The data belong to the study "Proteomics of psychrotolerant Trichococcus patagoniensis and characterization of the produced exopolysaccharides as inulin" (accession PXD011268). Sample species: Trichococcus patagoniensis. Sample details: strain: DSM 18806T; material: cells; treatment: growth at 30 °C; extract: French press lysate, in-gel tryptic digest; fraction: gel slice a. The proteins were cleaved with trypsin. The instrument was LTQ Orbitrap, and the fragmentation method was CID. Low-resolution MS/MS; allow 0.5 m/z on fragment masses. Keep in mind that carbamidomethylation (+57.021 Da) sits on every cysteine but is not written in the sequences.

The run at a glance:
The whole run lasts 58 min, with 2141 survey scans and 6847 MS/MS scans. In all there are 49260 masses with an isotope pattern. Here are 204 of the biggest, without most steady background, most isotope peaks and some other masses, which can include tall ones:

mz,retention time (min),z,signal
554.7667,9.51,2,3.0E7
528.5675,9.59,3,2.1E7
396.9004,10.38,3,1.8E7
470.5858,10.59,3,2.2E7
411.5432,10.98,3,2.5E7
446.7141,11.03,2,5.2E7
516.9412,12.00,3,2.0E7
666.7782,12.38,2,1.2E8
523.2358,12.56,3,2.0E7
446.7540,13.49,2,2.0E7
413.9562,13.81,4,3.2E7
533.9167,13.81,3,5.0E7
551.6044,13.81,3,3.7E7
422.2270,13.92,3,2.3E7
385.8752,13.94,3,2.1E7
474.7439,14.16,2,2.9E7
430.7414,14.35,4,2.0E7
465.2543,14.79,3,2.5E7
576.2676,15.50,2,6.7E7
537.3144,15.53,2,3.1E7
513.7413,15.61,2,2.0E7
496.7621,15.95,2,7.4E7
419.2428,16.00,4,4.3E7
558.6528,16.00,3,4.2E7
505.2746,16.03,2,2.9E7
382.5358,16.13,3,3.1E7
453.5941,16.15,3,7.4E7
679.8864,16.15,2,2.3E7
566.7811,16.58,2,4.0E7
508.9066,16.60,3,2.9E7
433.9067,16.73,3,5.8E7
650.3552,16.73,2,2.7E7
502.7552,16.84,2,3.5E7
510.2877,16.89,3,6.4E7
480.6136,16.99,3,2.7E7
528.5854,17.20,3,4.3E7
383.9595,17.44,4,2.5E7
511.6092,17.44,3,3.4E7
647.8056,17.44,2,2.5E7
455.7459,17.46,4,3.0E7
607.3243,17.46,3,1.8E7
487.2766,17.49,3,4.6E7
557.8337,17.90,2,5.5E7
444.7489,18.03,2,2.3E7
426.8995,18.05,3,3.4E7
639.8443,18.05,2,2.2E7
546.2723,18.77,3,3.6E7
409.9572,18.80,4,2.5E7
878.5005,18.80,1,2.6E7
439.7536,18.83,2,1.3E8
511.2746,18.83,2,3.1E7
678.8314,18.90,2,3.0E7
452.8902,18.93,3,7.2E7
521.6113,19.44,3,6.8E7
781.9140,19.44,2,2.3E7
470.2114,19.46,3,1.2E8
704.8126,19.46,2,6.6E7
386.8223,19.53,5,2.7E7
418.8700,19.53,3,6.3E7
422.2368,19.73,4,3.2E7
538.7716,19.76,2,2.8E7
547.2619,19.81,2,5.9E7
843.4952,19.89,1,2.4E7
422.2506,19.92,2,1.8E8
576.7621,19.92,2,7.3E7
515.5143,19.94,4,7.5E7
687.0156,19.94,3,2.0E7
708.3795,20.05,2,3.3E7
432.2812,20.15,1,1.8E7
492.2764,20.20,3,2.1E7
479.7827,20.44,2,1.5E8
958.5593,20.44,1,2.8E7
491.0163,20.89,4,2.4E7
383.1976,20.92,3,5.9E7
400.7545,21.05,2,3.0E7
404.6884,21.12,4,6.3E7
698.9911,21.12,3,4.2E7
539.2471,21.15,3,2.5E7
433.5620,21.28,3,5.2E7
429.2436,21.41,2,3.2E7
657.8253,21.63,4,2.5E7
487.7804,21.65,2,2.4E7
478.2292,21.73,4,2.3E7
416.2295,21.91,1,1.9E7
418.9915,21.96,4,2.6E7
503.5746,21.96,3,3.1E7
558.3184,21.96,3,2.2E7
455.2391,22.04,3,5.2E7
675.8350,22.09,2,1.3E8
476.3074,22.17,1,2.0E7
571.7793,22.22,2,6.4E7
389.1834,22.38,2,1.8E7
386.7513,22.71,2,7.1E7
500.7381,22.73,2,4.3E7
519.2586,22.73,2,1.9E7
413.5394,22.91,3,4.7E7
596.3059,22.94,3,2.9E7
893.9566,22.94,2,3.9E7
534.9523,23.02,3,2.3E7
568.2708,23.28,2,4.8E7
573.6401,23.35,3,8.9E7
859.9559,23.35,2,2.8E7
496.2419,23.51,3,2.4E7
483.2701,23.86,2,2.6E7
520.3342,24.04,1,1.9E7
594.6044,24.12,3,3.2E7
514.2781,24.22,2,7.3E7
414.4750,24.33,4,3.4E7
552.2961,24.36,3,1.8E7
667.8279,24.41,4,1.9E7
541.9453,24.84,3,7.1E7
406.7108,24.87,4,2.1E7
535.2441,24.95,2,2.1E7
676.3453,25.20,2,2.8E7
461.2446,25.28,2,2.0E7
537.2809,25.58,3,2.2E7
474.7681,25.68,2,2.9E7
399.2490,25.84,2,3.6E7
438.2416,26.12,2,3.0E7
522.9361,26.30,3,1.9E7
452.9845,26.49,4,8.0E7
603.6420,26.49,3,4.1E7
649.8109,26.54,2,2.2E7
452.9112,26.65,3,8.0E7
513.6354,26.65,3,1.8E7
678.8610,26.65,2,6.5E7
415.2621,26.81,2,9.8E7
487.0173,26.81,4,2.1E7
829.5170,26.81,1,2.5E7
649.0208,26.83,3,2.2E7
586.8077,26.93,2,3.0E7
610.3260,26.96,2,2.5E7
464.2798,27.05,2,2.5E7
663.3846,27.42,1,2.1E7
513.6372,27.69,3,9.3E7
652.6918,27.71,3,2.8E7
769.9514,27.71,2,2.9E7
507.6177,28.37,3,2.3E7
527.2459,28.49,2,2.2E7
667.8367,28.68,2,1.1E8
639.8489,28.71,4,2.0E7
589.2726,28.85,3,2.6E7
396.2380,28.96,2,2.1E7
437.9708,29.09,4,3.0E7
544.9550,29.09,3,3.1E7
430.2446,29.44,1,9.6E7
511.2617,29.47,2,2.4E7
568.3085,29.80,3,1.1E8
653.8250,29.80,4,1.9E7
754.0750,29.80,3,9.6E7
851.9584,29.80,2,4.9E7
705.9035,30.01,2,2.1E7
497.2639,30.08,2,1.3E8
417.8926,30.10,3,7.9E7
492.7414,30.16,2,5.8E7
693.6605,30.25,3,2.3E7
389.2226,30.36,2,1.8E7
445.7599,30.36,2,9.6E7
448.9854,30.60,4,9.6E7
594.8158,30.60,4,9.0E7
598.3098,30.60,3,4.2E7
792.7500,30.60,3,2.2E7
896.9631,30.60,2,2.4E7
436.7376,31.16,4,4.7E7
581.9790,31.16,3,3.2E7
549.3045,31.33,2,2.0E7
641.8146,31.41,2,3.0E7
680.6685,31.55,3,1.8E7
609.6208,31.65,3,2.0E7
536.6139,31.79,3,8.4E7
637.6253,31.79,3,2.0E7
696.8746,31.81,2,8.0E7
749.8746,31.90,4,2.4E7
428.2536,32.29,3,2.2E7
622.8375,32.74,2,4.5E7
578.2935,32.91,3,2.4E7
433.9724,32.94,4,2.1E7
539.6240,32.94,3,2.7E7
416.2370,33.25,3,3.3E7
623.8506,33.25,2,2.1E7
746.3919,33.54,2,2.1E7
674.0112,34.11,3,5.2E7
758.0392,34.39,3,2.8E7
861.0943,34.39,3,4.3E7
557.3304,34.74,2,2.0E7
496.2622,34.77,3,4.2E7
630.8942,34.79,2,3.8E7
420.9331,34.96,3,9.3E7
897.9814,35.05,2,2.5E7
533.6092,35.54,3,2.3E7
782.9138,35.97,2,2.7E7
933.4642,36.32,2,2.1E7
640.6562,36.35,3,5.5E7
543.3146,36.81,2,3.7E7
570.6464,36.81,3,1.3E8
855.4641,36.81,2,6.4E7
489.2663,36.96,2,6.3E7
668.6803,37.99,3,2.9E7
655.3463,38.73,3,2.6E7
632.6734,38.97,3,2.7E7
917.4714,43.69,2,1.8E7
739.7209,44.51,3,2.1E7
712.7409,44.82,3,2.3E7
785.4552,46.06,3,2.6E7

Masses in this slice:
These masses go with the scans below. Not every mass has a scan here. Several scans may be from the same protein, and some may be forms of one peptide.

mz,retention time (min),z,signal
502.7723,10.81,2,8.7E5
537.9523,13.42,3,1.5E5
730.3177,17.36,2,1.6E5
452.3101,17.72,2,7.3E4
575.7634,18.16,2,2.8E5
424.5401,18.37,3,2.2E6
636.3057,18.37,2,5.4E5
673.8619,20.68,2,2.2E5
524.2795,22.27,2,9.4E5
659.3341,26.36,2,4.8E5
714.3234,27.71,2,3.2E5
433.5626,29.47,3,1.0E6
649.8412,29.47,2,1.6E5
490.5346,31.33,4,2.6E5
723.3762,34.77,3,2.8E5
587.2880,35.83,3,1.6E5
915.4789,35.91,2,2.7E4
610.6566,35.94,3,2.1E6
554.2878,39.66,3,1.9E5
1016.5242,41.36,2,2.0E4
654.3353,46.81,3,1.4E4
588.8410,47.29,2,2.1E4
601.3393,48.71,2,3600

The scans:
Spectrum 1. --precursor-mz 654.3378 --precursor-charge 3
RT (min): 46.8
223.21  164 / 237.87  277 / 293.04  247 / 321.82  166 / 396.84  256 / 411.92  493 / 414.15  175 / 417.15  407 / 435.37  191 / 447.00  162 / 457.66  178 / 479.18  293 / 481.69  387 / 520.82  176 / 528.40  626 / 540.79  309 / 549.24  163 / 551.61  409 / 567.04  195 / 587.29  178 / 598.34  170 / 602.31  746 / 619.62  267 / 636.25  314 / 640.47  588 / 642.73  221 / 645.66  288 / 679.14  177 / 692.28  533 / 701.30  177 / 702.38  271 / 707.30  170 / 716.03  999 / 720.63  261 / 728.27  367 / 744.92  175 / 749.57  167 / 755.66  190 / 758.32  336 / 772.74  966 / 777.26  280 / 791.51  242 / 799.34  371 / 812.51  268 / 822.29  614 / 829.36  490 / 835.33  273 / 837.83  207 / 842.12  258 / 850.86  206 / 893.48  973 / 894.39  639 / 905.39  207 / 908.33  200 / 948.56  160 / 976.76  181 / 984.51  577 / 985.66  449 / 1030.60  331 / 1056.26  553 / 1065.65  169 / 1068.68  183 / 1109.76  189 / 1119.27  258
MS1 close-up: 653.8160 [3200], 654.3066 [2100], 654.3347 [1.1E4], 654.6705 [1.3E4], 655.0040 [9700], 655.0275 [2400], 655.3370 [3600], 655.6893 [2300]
Fragment matches: 417.15 y3 | 758.32 y6 | 905.39 y7 | 822.29 b8 | 411.92 b8^2 | 602.31 b11^2 | 772.74 b14^2 | 829.36 b15^2 | 707.30 b13-H2O^2
Putative peptide: N[Deamidated]GLHTNALYAFNNILER
P(correct): 85%
Alternative assignments: NGLHTN[Deamidated]ALYAFNNILER [5%]
Too few site-determining ions to place the modification firmly.
Source protein: DNA polymerase I (polA, A0A2T5IQV1)

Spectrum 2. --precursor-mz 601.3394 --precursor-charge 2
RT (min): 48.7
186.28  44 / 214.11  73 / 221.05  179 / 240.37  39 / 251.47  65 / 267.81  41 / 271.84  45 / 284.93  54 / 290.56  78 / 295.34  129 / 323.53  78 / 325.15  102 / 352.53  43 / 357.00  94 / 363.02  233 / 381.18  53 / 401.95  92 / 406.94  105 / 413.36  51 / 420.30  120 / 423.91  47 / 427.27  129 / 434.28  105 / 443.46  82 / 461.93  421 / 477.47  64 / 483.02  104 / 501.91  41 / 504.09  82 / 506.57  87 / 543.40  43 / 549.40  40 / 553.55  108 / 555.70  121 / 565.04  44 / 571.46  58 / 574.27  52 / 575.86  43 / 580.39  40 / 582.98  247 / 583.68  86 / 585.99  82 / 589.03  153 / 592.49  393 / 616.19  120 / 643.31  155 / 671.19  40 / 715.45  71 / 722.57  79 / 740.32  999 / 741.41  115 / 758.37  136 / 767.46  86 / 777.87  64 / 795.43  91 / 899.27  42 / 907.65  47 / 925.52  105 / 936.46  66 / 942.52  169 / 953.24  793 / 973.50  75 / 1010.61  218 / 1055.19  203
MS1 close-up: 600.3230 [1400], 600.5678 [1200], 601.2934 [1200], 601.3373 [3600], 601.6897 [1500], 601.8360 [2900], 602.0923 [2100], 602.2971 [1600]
Fragment matches: 406.94 y3 | 740.32 y6 | 420.30 y7^2 | 953.24 y8 | 363.02 b3 | 461.93 b4 | 1055.19 b9 | 221.05 a2 | 592.49 parent-H2O^2 | 741.41 y6 M+1
Putative peptide: TFNVGYLFLK
P(correct): 99%
Source protein: Transposase (C8U37_1391, A0A2T5I6U8)

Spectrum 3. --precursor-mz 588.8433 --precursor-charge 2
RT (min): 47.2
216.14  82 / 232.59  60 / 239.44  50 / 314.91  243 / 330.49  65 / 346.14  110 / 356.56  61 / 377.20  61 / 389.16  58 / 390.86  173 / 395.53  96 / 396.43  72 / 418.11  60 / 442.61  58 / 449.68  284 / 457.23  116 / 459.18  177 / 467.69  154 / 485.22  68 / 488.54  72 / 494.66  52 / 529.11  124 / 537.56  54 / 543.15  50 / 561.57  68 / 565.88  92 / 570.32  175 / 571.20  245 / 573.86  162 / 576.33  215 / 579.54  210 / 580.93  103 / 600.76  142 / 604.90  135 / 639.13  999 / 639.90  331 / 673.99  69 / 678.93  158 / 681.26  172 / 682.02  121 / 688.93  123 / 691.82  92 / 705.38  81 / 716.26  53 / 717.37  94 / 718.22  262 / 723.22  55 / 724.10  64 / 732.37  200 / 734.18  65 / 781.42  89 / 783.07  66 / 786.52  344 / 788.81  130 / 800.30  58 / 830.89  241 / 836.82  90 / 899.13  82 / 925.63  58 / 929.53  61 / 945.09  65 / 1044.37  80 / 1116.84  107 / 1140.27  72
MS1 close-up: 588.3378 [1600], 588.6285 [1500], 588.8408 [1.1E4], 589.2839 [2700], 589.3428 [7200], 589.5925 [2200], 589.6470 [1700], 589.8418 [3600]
Fragment matches: 346.14 y3 | 459.18 y4 | 786.52 y7 | 390.86 b3 | 718.22 b6 | 1044.37 y9-H2O | 579.54 parent-H2O^2
Putative peptide: NYITLILNGR
P(correct): 98%
Source protein: DNA mismatch repair protein MutL (mutL, A0A2T5ILH6)

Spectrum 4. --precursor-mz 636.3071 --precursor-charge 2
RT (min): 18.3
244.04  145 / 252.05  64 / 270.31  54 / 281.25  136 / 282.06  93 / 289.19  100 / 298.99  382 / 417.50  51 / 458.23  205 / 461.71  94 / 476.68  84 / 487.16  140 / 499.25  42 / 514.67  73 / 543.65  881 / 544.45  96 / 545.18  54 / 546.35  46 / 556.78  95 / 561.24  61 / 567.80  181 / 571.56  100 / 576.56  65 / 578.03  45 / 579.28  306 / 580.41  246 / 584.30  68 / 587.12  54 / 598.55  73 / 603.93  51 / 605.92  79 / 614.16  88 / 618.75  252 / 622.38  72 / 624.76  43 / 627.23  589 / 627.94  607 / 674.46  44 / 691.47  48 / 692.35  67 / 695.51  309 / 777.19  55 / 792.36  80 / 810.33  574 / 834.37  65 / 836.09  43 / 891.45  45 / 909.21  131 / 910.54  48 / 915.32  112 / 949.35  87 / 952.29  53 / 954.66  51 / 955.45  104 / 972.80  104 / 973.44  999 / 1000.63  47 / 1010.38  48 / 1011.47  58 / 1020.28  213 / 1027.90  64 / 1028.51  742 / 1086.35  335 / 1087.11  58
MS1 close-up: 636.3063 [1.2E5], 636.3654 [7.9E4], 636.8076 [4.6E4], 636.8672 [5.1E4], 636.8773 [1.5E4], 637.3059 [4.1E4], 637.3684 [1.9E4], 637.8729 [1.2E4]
Fragment matches: 289.19 y3 | 695.51 y6 | 810.33 y7 | 973.44 y8 | 487.16 y8^2 | 1086.35 y9 | 543.65 y9^2 | 579.28 y10^2 | 298.99 b3 | 692.35 b6 | 792.36 y7-H2O | 281.25 b3-H2O | 955.45 y8-H2O or a8 | 627.23 parent-H2O^2
Putative peptide: NALYDDYKGGR
P(correct): 99%
Source protein: DNA polymerase I (polA, A0A2T5IQV1)

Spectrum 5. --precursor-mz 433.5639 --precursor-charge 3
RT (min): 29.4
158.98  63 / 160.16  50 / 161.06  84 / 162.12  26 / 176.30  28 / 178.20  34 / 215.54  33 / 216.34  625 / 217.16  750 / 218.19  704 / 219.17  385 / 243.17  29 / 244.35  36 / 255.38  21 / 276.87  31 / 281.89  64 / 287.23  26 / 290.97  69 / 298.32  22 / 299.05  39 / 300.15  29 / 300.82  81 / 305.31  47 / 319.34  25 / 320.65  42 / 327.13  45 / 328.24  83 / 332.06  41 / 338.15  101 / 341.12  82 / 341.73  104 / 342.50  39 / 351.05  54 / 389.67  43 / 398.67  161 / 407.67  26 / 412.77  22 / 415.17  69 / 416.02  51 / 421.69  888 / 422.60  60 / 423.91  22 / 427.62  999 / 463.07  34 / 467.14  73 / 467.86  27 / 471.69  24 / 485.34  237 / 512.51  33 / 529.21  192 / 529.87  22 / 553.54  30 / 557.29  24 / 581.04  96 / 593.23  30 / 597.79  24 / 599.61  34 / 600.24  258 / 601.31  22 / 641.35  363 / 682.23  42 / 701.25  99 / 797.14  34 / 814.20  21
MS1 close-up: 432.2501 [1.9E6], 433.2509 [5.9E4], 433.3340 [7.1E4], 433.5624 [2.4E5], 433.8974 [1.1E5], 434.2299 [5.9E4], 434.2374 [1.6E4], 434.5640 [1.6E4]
Fragment matches: 338.15 y2 | 600.24 y4 | 300.82 y4^2 | 701.25 y5 | 529.21 y8^2 | 341.12 b6-H2O^2 | 398.67 b7-H2O^2 or y6-H2O^2 | 485.34 b4 or y3 | 427.62 parent-H2O^3 | 601.31 y4 M+1
Putative peptide: QIDKLTDFYR
P(correct): 99%
Source protein: DNA polymerase I (polA, A0A2T5IQV1)

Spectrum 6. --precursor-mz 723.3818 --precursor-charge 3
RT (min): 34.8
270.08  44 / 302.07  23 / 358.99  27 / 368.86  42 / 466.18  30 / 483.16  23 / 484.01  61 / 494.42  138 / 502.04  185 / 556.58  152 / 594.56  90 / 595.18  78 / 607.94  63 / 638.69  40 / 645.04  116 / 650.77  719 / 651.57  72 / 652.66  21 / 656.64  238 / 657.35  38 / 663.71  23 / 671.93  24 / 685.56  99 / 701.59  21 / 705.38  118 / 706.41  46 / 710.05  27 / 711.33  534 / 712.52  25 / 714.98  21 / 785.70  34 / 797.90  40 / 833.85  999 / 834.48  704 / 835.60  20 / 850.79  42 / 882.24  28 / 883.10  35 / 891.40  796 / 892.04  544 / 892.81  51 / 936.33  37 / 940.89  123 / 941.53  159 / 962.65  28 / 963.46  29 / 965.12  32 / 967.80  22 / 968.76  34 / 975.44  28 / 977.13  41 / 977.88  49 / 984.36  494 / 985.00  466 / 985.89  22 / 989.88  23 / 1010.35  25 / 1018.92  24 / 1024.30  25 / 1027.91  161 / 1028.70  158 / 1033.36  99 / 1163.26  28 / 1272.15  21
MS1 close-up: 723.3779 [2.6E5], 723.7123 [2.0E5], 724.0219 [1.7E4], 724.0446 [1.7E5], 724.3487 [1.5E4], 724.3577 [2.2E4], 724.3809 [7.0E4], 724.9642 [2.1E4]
Fragment matches: 494.42 y8^2 | 607.94 y10^2 | 671.93 y11^2 | 785.70 y13^2 | 833.85 y14^2 | 556.58 y14^3 | 891.40 y15^2 | 940.89 y16^2 | 984.36 y17^2 | 656.64 y17^3 | 1027.91 y18^2 | 502.04 b5 | 270.08 b3-H2O
Putative peptide: LSSVDPNLQNIPIRMEEGR
P(correct): 99%
Source protein: DNA polymerase I (polA, A0A2T5IQV1)

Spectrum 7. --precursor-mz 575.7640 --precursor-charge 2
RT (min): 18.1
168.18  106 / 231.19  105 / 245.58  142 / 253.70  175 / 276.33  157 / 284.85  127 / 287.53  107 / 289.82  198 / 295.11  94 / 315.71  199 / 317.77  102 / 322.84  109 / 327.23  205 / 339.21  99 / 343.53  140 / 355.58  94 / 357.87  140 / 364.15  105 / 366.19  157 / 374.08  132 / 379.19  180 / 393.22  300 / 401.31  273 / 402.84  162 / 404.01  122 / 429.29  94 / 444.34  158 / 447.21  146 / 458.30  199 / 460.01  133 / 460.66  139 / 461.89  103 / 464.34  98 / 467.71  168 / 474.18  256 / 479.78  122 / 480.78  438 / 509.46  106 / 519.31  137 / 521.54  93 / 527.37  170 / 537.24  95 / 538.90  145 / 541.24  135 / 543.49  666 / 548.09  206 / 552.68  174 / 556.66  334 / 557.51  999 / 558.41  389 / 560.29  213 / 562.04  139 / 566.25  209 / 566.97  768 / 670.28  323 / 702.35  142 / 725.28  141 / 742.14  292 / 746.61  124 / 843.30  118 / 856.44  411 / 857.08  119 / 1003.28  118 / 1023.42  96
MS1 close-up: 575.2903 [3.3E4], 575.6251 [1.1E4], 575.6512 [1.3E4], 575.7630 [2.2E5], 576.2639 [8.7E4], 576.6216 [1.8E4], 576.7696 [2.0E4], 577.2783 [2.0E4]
Fragment matches: 458.30 y4 | 670.28 y6 | 393.22 y7^2 | 856.44 y8 | 295.11 b2 | 366.19 b3 | 560.29 b5-H2O | 566.97 parent-H2O^2
Putative peptide: MYADPDPSVR
P(correct): 98%
Source protein: PepF/M3 family oligoendopeptidase (C8U37_109111, A0A2T5IKJ4)

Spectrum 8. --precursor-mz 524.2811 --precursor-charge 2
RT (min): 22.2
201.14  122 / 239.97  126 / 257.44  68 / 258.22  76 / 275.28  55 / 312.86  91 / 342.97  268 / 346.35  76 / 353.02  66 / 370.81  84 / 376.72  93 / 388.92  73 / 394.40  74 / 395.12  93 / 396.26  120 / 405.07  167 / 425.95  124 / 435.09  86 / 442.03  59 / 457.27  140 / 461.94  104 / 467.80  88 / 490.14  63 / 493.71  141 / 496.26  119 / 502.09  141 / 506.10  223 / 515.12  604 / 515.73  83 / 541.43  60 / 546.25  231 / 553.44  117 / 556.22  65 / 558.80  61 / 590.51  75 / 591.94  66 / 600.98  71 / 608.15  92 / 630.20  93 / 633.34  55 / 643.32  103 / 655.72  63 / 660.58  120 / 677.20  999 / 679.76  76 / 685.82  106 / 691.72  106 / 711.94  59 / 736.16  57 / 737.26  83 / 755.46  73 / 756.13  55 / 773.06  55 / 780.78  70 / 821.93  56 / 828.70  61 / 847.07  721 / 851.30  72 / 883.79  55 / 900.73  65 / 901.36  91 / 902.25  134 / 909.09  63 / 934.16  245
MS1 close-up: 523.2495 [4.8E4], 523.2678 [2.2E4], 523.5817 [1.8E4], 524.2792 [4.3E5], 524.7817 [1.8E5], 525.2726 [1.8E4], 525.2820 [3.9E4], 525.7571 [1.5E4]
Fragment matches: 546.25 y5 | 677.20 y6 | 847.07 y8 | 934.16 y9 | 467.80 y9^2 | 201.14 b2 | 502.09 b5 | 901.36 b9 | 239.97 b3-H2O | 353.02 b4-H2O | 342.97 a4 | 515.12 parent-H2O^2
Putative peptide: LSGLMEAAQK
P(correct): 99%
Source protein: PepF/M3 family oligoendopeptidase (C8U37_109111, A0A2T5IKJ4)

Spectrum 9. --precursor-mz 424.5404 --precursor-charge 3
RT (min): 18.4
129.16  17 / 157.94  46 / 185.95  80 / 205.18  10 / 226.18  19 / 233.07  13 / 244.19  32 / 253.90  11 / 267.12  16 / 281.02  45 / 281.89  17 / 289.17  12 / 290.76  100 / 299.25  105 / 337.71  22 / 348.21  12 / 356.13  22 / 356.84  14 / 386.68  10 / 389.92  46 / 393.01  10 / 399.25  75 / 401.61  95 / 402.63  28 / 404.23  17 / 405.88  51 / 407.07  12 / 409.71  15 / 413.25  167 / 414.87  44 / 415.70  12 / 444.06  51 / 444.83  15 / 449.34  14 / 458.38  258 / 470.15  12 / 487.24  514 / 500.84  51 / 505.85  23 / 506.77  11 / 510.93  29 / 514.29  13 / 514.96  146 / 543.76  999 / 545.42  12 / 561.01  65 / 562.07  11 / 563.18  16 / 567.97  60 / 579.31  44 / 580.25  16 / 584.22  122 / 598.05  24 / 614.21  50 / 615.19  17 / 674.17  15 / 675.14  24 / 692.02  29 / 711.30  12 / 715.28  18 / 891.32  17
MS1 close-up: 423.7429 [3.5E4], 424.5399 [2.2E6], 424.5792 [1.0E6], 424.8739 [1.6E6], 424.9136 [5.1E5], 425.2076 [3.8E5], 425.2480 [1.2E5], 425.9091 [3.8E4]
Same neutral mass as scan 4, in a different charge state and at about the same time. The peaks in common include scan 4's b3, b6, y8^2, y9^2 and y10^2.
Fragment matches: 290.76 y5^2 | 405.88 y7^2 | 487.24 y8^2 | 543.76 y9^2 | 579.31 y10^2 | 185.95 b2 | 299.25 b3 | 692.02 b6 | 281.02 b3-H2O | 444.06 b4-H2O | 675.14 b6-NH3 | 337.71 b6-H2O^2
Putative peptide: NALYDDYKGGR
P(correct): 99%
Source protein: DNA polymerase I (polA, A0A2T5IQV1)

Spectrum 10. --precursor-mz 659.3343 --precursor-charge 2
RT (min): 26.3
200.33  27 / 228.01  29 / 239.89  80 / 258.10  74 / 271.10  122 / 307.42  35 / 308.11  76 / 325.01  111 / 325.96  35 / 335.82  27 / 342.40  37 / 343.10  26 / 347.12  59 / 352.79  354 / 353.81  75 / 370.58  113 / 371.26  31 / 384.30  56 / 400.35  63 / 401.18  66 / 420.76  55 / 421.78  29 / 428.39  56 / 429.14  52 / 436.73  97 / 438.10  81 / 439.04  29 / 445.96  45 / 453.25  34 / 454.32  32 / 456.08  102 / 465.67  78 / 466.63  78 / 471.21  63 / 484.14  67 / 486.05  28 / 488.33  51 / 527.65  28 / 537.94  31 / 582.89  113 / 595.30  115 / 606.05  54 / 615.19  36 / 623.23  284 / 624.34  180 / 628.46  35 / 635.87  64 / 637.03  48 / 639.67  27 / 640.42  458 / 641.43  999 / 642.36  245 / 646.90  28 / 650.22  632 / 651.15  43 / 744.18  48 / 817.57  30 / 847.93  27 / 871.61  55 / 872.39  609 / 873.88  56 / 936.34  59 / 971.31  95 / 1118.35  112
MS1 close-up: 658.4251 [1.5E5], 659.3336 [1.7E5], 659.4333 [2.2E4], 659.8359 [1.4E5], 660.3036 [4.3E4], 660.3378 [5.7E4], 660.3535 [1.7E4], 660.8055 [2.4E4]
Fragment matches: 872.39 y7 | 436.73 y7^2 | 971.31 y8 | 1118.35 y9 | 595.30 y10^2 | 347.12 b3 | 445.96 b4 | 650.22 parent-H2O^2
Putative peptide: QAFVPQQEGWK
P(correct): 95%
Source protein: DNA polymerase I (polA, A0A2T5IQV1)

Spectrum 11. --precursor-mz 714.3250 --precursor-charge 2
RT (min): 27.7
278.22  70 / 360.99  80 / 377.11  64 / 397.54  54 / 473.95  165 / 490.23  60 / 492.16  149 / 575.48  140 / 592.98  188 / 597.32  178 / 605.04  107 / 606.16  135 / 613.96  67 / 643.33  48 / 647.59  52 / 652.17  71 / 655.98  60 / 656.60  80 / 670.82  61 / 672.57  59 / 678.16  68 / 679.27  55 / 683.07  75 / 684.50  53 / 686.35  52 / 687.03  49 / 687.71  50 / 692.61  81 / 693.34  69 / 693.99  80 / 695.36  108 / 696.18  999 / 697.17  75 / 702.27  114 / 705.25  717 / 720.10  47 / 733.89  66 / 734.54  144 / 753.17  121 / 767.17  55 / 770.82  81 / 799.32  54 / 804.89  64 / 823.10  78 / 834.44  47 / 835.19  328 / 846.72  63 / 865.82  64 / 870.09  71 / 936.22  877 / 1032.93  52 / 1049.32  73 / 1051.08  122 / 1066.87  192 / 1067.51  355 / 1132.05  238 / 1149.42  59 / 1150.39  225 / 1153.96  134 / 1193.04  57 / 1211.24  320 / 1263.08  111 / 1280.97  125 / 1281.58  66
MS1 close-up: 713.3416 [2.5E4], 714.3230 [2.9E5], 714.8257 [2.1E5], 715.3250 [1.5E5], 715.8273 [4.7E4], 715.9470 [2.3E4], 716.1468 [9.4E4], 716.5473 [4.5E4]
Fragment matches: 377.11 y3 | 490.23 y4 | 605.04 y5 | 835.19 y7 | 936.22 y8 | 1067.51 y9 | 1211.24 y11 | 606.16 y11^2 | 656.60 y12^2 | 360.99 b4 | 492.16 b5 | 592.98 b6 | 693.99 b7 | 823.10 b8 | 1051.08 b10 | 1150.39 b11 | 1049.32 y9-H2O | 597.32 y11-H2O^2 | 473.95 b5-H2O | 705.25 parent-H2O^2
Putative peptide: DTGSMTTEDLVMK
P(correct): 99%
Source protein: PepF/M3 family oligoendopeptidase (C8U37_109111, A0A2T5IKJ4)

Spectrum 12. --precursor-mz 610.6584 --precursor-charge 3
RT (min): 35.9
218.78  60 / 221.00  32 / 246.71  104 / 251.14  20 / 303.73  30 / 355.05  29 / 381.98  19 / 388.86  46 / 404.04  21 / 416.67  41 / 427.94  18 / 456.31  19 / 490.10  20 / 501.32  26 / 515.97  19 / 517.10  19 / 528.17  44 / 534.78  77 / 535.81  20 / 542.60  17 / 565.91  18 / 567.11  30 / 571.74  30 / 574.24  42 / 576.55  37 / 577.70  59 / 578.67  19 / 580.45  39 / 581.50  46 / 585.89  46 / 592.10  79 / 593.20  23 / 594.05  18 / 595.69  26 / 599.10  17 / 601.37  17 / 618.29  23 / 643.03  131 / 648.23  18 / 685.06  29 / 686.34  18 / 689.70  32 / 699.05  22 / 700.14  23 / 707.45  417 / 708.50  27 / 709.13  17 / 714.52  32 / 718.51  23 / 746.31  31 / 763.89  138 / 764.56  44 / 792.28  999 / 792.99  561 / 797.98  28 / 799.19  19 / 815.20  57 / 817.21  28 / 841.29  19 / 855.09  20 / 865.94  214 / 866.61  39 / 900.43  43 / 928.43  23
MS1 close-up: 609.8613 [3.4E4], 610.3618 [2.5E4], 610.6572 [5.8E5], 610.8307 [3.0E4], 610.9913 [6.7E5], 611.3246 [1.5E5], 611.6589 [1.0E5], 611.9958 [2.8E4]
Fragment matches: 585.89 y10^2 | 643.03 y11^2 | 707.45 y12^2 | 763.89 y13^2 | 792.28 y14^2 | 865.94 y15^2
Putative peptide: VFGIENPEDVTANLRR
P(correct): 90%
Source protein: DNA polymerase I (polA, A0A2T5IQV1)

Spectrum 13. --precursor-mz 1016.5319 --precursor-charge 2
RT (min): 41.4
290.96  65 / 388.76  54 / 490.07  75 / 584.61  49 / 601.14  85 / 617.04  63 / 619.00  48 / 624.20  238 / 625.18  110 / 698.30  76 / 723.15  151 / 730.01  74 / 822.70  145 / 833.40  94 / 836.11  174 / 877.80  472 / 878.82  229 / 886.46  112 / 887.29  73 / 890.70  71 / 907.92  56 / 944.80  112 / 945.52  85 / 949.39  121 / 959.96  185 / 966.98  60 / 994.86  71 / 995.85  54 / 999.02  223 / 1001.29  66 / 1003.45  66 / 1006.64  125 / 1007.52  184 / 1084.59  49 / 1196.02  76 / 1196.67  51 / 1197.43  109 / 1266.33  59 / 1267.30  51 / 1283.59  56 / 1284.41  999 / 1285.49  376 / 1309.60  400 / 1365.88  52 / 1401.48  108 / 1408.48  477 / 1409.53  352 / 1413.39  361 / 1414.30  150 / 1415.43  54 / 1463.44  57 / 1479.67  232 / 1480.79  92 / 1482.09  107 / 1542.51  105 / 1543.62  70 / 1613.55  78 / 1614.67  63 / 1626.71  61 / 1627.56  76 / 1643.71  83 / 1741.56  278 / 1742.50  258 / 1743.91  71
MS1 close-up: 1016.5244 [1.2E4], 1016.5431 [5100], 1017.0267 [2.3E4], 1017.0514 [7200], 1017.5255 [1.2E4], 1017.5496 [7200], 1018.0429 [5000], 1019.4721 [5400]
Fragment matches: 290.96 y3 | 624.20 y6 | 723.15 y7 | 836.11 y8 | 949.39 y9 | 1284.41 y12 | 1413.39 y13 | 1542.51 y14 | 1643.71 y15 | 822.70 y15^2 | 886.46 y16^2 | 959.96 y17^2 | 490.07 b4 | 619.00 b5 | 1309.60 b11 | 1408.48 b12 | 1479.67 b13 | 1626.71 b14 | 1741.56 b15 | 1266.33 y12-H2O | 698.30 y13-H2O^2 | 601.14 b5-H2O | 730.01 b6-H2O | 1007.52 parent-H2O^2 | 625.18 y6 M+1 | 1267.30 y12-H2O M+1 | 1285.49 y12 M+1 | 1409.53 b12 M+1 | 1414.30 y13 M+1 | 1480.79 b13 M+1 | 1543.62 y14 M+1 | 1627.56 b14 M+1 | 1742.50 b15 M+1
Putative peptide: IFQTEEPTHLLVAFDSGK
P(correct): 99%
Source protein: DNA polymerase I (polA, A0A2T5IQV1)

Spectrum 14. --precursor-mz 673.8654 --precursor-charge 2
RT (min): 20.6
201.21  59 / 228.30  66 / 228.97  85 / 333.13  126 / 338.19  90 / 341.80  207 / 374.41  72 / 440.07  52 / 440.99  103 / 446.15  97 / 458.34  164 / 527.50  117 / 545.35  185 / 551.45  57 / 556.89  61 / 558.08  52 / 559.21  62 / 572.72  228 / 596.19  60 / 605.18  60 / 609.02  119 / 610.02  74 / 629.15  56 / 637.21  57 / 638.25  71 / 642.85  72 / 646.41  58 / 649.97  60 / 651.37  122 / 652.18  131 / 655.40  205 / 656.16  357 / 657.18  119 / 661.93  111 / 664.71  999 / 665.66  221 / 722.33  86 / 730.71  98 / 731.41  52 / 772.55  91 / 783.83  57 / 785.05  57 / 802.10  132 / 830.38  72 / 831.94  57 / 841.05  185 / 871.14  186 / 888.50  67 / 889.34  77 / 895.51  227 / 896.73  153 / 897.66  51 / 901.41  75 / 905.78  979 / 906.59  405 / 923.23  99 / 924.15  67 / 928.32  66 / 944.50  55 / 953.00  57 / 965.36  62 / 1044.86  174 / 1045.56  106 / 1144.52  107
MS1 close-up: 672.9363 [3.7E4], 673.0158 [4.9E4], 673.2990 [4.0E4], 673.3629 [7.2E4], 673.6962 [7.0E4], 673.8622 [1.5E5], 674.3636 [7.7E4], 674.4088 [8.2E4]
Fragment matches: 458.34 y4 | 545.35 y5 | 772.55 y7 | 901.41 y8 | 1045.56 y10 | 1144.52 y11 | 446.15 b5 | 889.34 b9 | 664.71 parent-H2O^2
Putative peptide: TTVGSENISPTIK
P(correct): 99%
Source protein: Penicillin-binding protein (C8U37_109114, A0A2T5IKJ1)

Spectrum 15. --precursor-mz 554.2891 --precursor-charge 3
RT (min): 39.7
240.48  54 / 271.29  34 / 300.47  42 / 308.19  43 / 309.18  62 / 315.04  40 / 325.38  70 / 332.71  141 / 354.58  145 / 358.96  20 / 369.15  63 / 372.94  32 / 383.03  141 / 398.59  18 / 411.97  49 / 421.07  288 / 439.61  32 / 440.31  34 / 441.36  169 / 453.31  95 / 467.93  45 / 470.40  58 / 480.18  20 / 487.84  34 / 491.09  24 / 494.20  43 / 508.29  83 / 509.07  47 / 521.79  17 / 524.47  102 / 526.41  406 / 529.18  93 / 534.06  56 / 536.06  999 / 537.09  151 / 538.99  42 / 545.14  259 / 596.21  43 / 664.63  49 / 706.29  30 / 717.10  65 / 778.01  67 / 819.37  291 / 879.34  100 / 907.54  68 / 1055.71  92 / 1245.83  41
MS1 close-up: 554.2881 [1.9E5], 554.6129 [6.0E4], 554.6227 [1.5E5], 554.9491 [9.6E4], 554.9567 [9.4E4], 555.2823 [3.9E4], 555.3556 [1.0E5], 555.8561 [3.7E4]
Fragment matches: no ion series assigned
Putative peptide: none found

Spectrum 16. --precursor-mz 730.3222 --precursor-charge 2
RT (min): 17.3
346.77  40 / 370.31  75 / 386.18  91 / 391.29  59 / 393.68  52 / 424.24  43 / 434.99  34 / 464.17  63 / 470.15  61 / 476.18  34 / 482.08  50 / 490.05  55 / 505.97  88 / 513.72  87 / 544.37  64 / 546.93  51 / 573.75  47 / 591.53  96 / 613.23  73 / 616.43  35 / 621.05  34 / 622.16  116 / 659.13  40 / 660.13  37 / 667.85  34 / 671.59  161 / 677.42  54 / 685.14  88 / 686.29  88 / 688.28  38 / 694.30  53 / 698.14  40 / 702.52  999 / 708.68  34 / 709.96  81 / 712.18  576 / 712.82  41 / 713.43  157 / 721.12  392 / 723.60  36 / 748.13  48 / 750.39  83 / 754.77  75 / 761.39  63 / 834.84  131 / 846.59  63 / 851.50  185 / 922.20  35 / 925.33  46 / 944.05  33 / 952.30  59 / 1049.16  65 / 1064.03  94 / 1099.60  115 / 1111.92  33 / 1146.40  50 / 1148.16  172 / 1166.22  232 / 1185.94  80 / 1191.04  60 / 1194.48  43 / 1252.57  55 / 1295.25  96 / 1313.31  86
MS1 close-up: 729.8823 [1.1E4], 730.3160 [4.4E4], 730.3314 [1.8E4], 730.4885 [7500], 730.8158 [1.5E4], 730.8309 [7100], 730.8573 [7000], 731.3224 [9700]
Fragment matches: 505.97 y4 | 621.05 y5 | 750.39 y6 | 851.50 y7 | 952.30 y8 | 1099.60 y9 | 622.16 y11^2 | 709.96 b7 | 1166.22 b11 | 1313.31 b12 | 490.05 b5-H2O | 1049.16 b10-H2O | 1148.16 b11-H2O | 1295.25 b12-H2O | 721.12 parent-H2O^2
Putative peptide: DTGSM[Oxidation]TTEDLVM[Oxidation]K
P(correct): 99%
Source protein: PepF/M3 family oligoendopeptidase (C8U37_109111, A0A2T5IKJ4)

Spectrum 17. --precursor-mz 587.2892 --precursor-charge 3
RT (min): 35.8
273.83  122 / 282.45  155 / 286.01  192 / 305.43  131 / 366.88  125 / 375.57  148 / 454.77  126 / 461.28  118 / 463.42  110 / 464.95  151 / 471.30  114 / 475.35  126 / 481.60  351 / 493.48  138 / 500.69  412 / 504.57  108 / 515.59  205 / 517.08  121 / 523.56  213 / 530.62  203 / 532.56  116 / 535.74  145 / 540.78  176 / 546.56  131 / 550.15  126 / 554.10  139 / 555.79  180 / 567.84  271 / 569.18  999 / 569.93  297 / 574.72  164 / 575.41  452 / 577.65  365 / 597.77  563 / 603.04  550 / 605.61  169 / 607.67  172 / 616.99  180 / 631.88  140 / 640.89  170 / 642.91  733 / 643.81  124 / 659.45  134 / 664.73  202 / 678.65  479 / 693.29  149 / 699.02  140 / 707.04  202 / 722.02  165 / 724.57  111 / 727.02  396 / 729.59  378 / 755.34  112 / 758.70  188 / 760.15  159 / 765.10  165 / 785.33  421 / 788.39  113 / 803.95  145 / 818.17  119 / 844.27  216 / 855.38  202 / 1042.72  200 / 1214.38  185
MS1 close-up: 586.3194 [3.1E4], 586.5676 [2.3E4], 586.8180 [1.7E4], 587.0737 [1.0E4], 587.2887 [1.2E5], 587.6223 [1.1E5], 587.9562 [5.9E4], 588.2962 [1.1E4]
Fragment matches: 475.35 y4 | 273.83 y5^2 | 500.69 b10^2 | 550.15 b11^2 | 1214.38 b12 | 607.67 b12^2 | 678.65 b14^2 | 729.59 b15^2
Putative peptide: ATEDAELQAAVDAATQR
P(correct): 90%
Source protein: DNA-directed DNA polymerase (C8U37_11627, A0A2T5IFR8)

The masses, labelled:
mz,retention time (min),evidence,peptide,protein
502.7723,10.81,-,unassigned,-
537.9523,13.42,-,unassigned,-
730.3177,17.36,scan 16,DTGSM[Oxidation]TTEDLVM[Oxidation]K,PepF/M3 family oligoendopeptidase (A0A2T5IKJ4)
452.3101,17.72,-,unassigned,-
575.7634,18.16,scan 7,MYADPDPSVR,PepF/M3 family oligoendopeptidase (A0A2T5IKJ4)
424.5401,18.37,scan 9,NALYDDYKGGR,polA
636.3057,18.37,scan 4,NALYDDYKGGR,polA
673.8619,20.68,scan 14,TTVGSENISPTIK,Penicillin-binding protein (A0A2T5IKJ1)
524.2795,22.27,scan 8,LSGLMEAAQK,PepF/M3 family oligoendopeptidase (A0A2T5IKJ4)
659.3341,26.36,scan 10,QAFVPQQEGWK,polA
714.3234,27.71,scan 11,DTGSMTTEDLVMK,PepF/M3 family oligoendopeptidase (A0A2T5IKJ4)
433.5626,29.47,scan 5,QIDKLTDFYR,polA
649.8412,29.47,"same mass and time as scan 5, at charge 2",QIDKLTDFYR,polA
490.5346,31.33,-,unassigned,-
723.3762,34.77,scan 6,LSSVDPNLQNIPIRMEEGR,polA
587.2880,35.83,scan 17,ATEDAELQAAVDAATQR,DNA-directed DNA polymerase (A0A2T5IFR8)
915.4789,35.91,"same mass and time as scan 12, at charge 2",VFGIENPEDVTANLRR,polA
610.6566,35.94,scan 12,VFGIENPEDVTANLRR,polA
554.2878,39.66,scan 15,unassigned,-
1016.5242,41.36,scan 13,IFQTEEPTHLLVAFDSGK,polA
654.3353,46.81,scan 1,N[Deamidated]GLHTNALYAFNNILER (site uncertain),polA
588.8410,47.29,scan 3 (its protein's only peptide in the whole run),NYITLILNGR,mutL (rests on one peptide)
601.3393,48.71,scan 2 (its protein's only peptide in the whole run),TFNVGYLFLK,Transposase (A0A2T5I6U8) (rests on one peptide)

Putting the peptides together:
- Scans 1, 4, 5, 6, 9, 10, 12 and 13: 7 peptides of DNA polymerase I (polA, A0A2T5IQV1). These scans cover residues 34-68, 73-83, 271-280, 622-640, 644-654 and 695-710 of its 883 residues.
- Scans 7, 8, 11 and 16: 3 peptides of PepF/M3 family oligoendopeptidase (C8U37_109111, A0A2T5IKJ4). These scans cover residues 202-211, 483-492 and 556-568 of its 602 residues.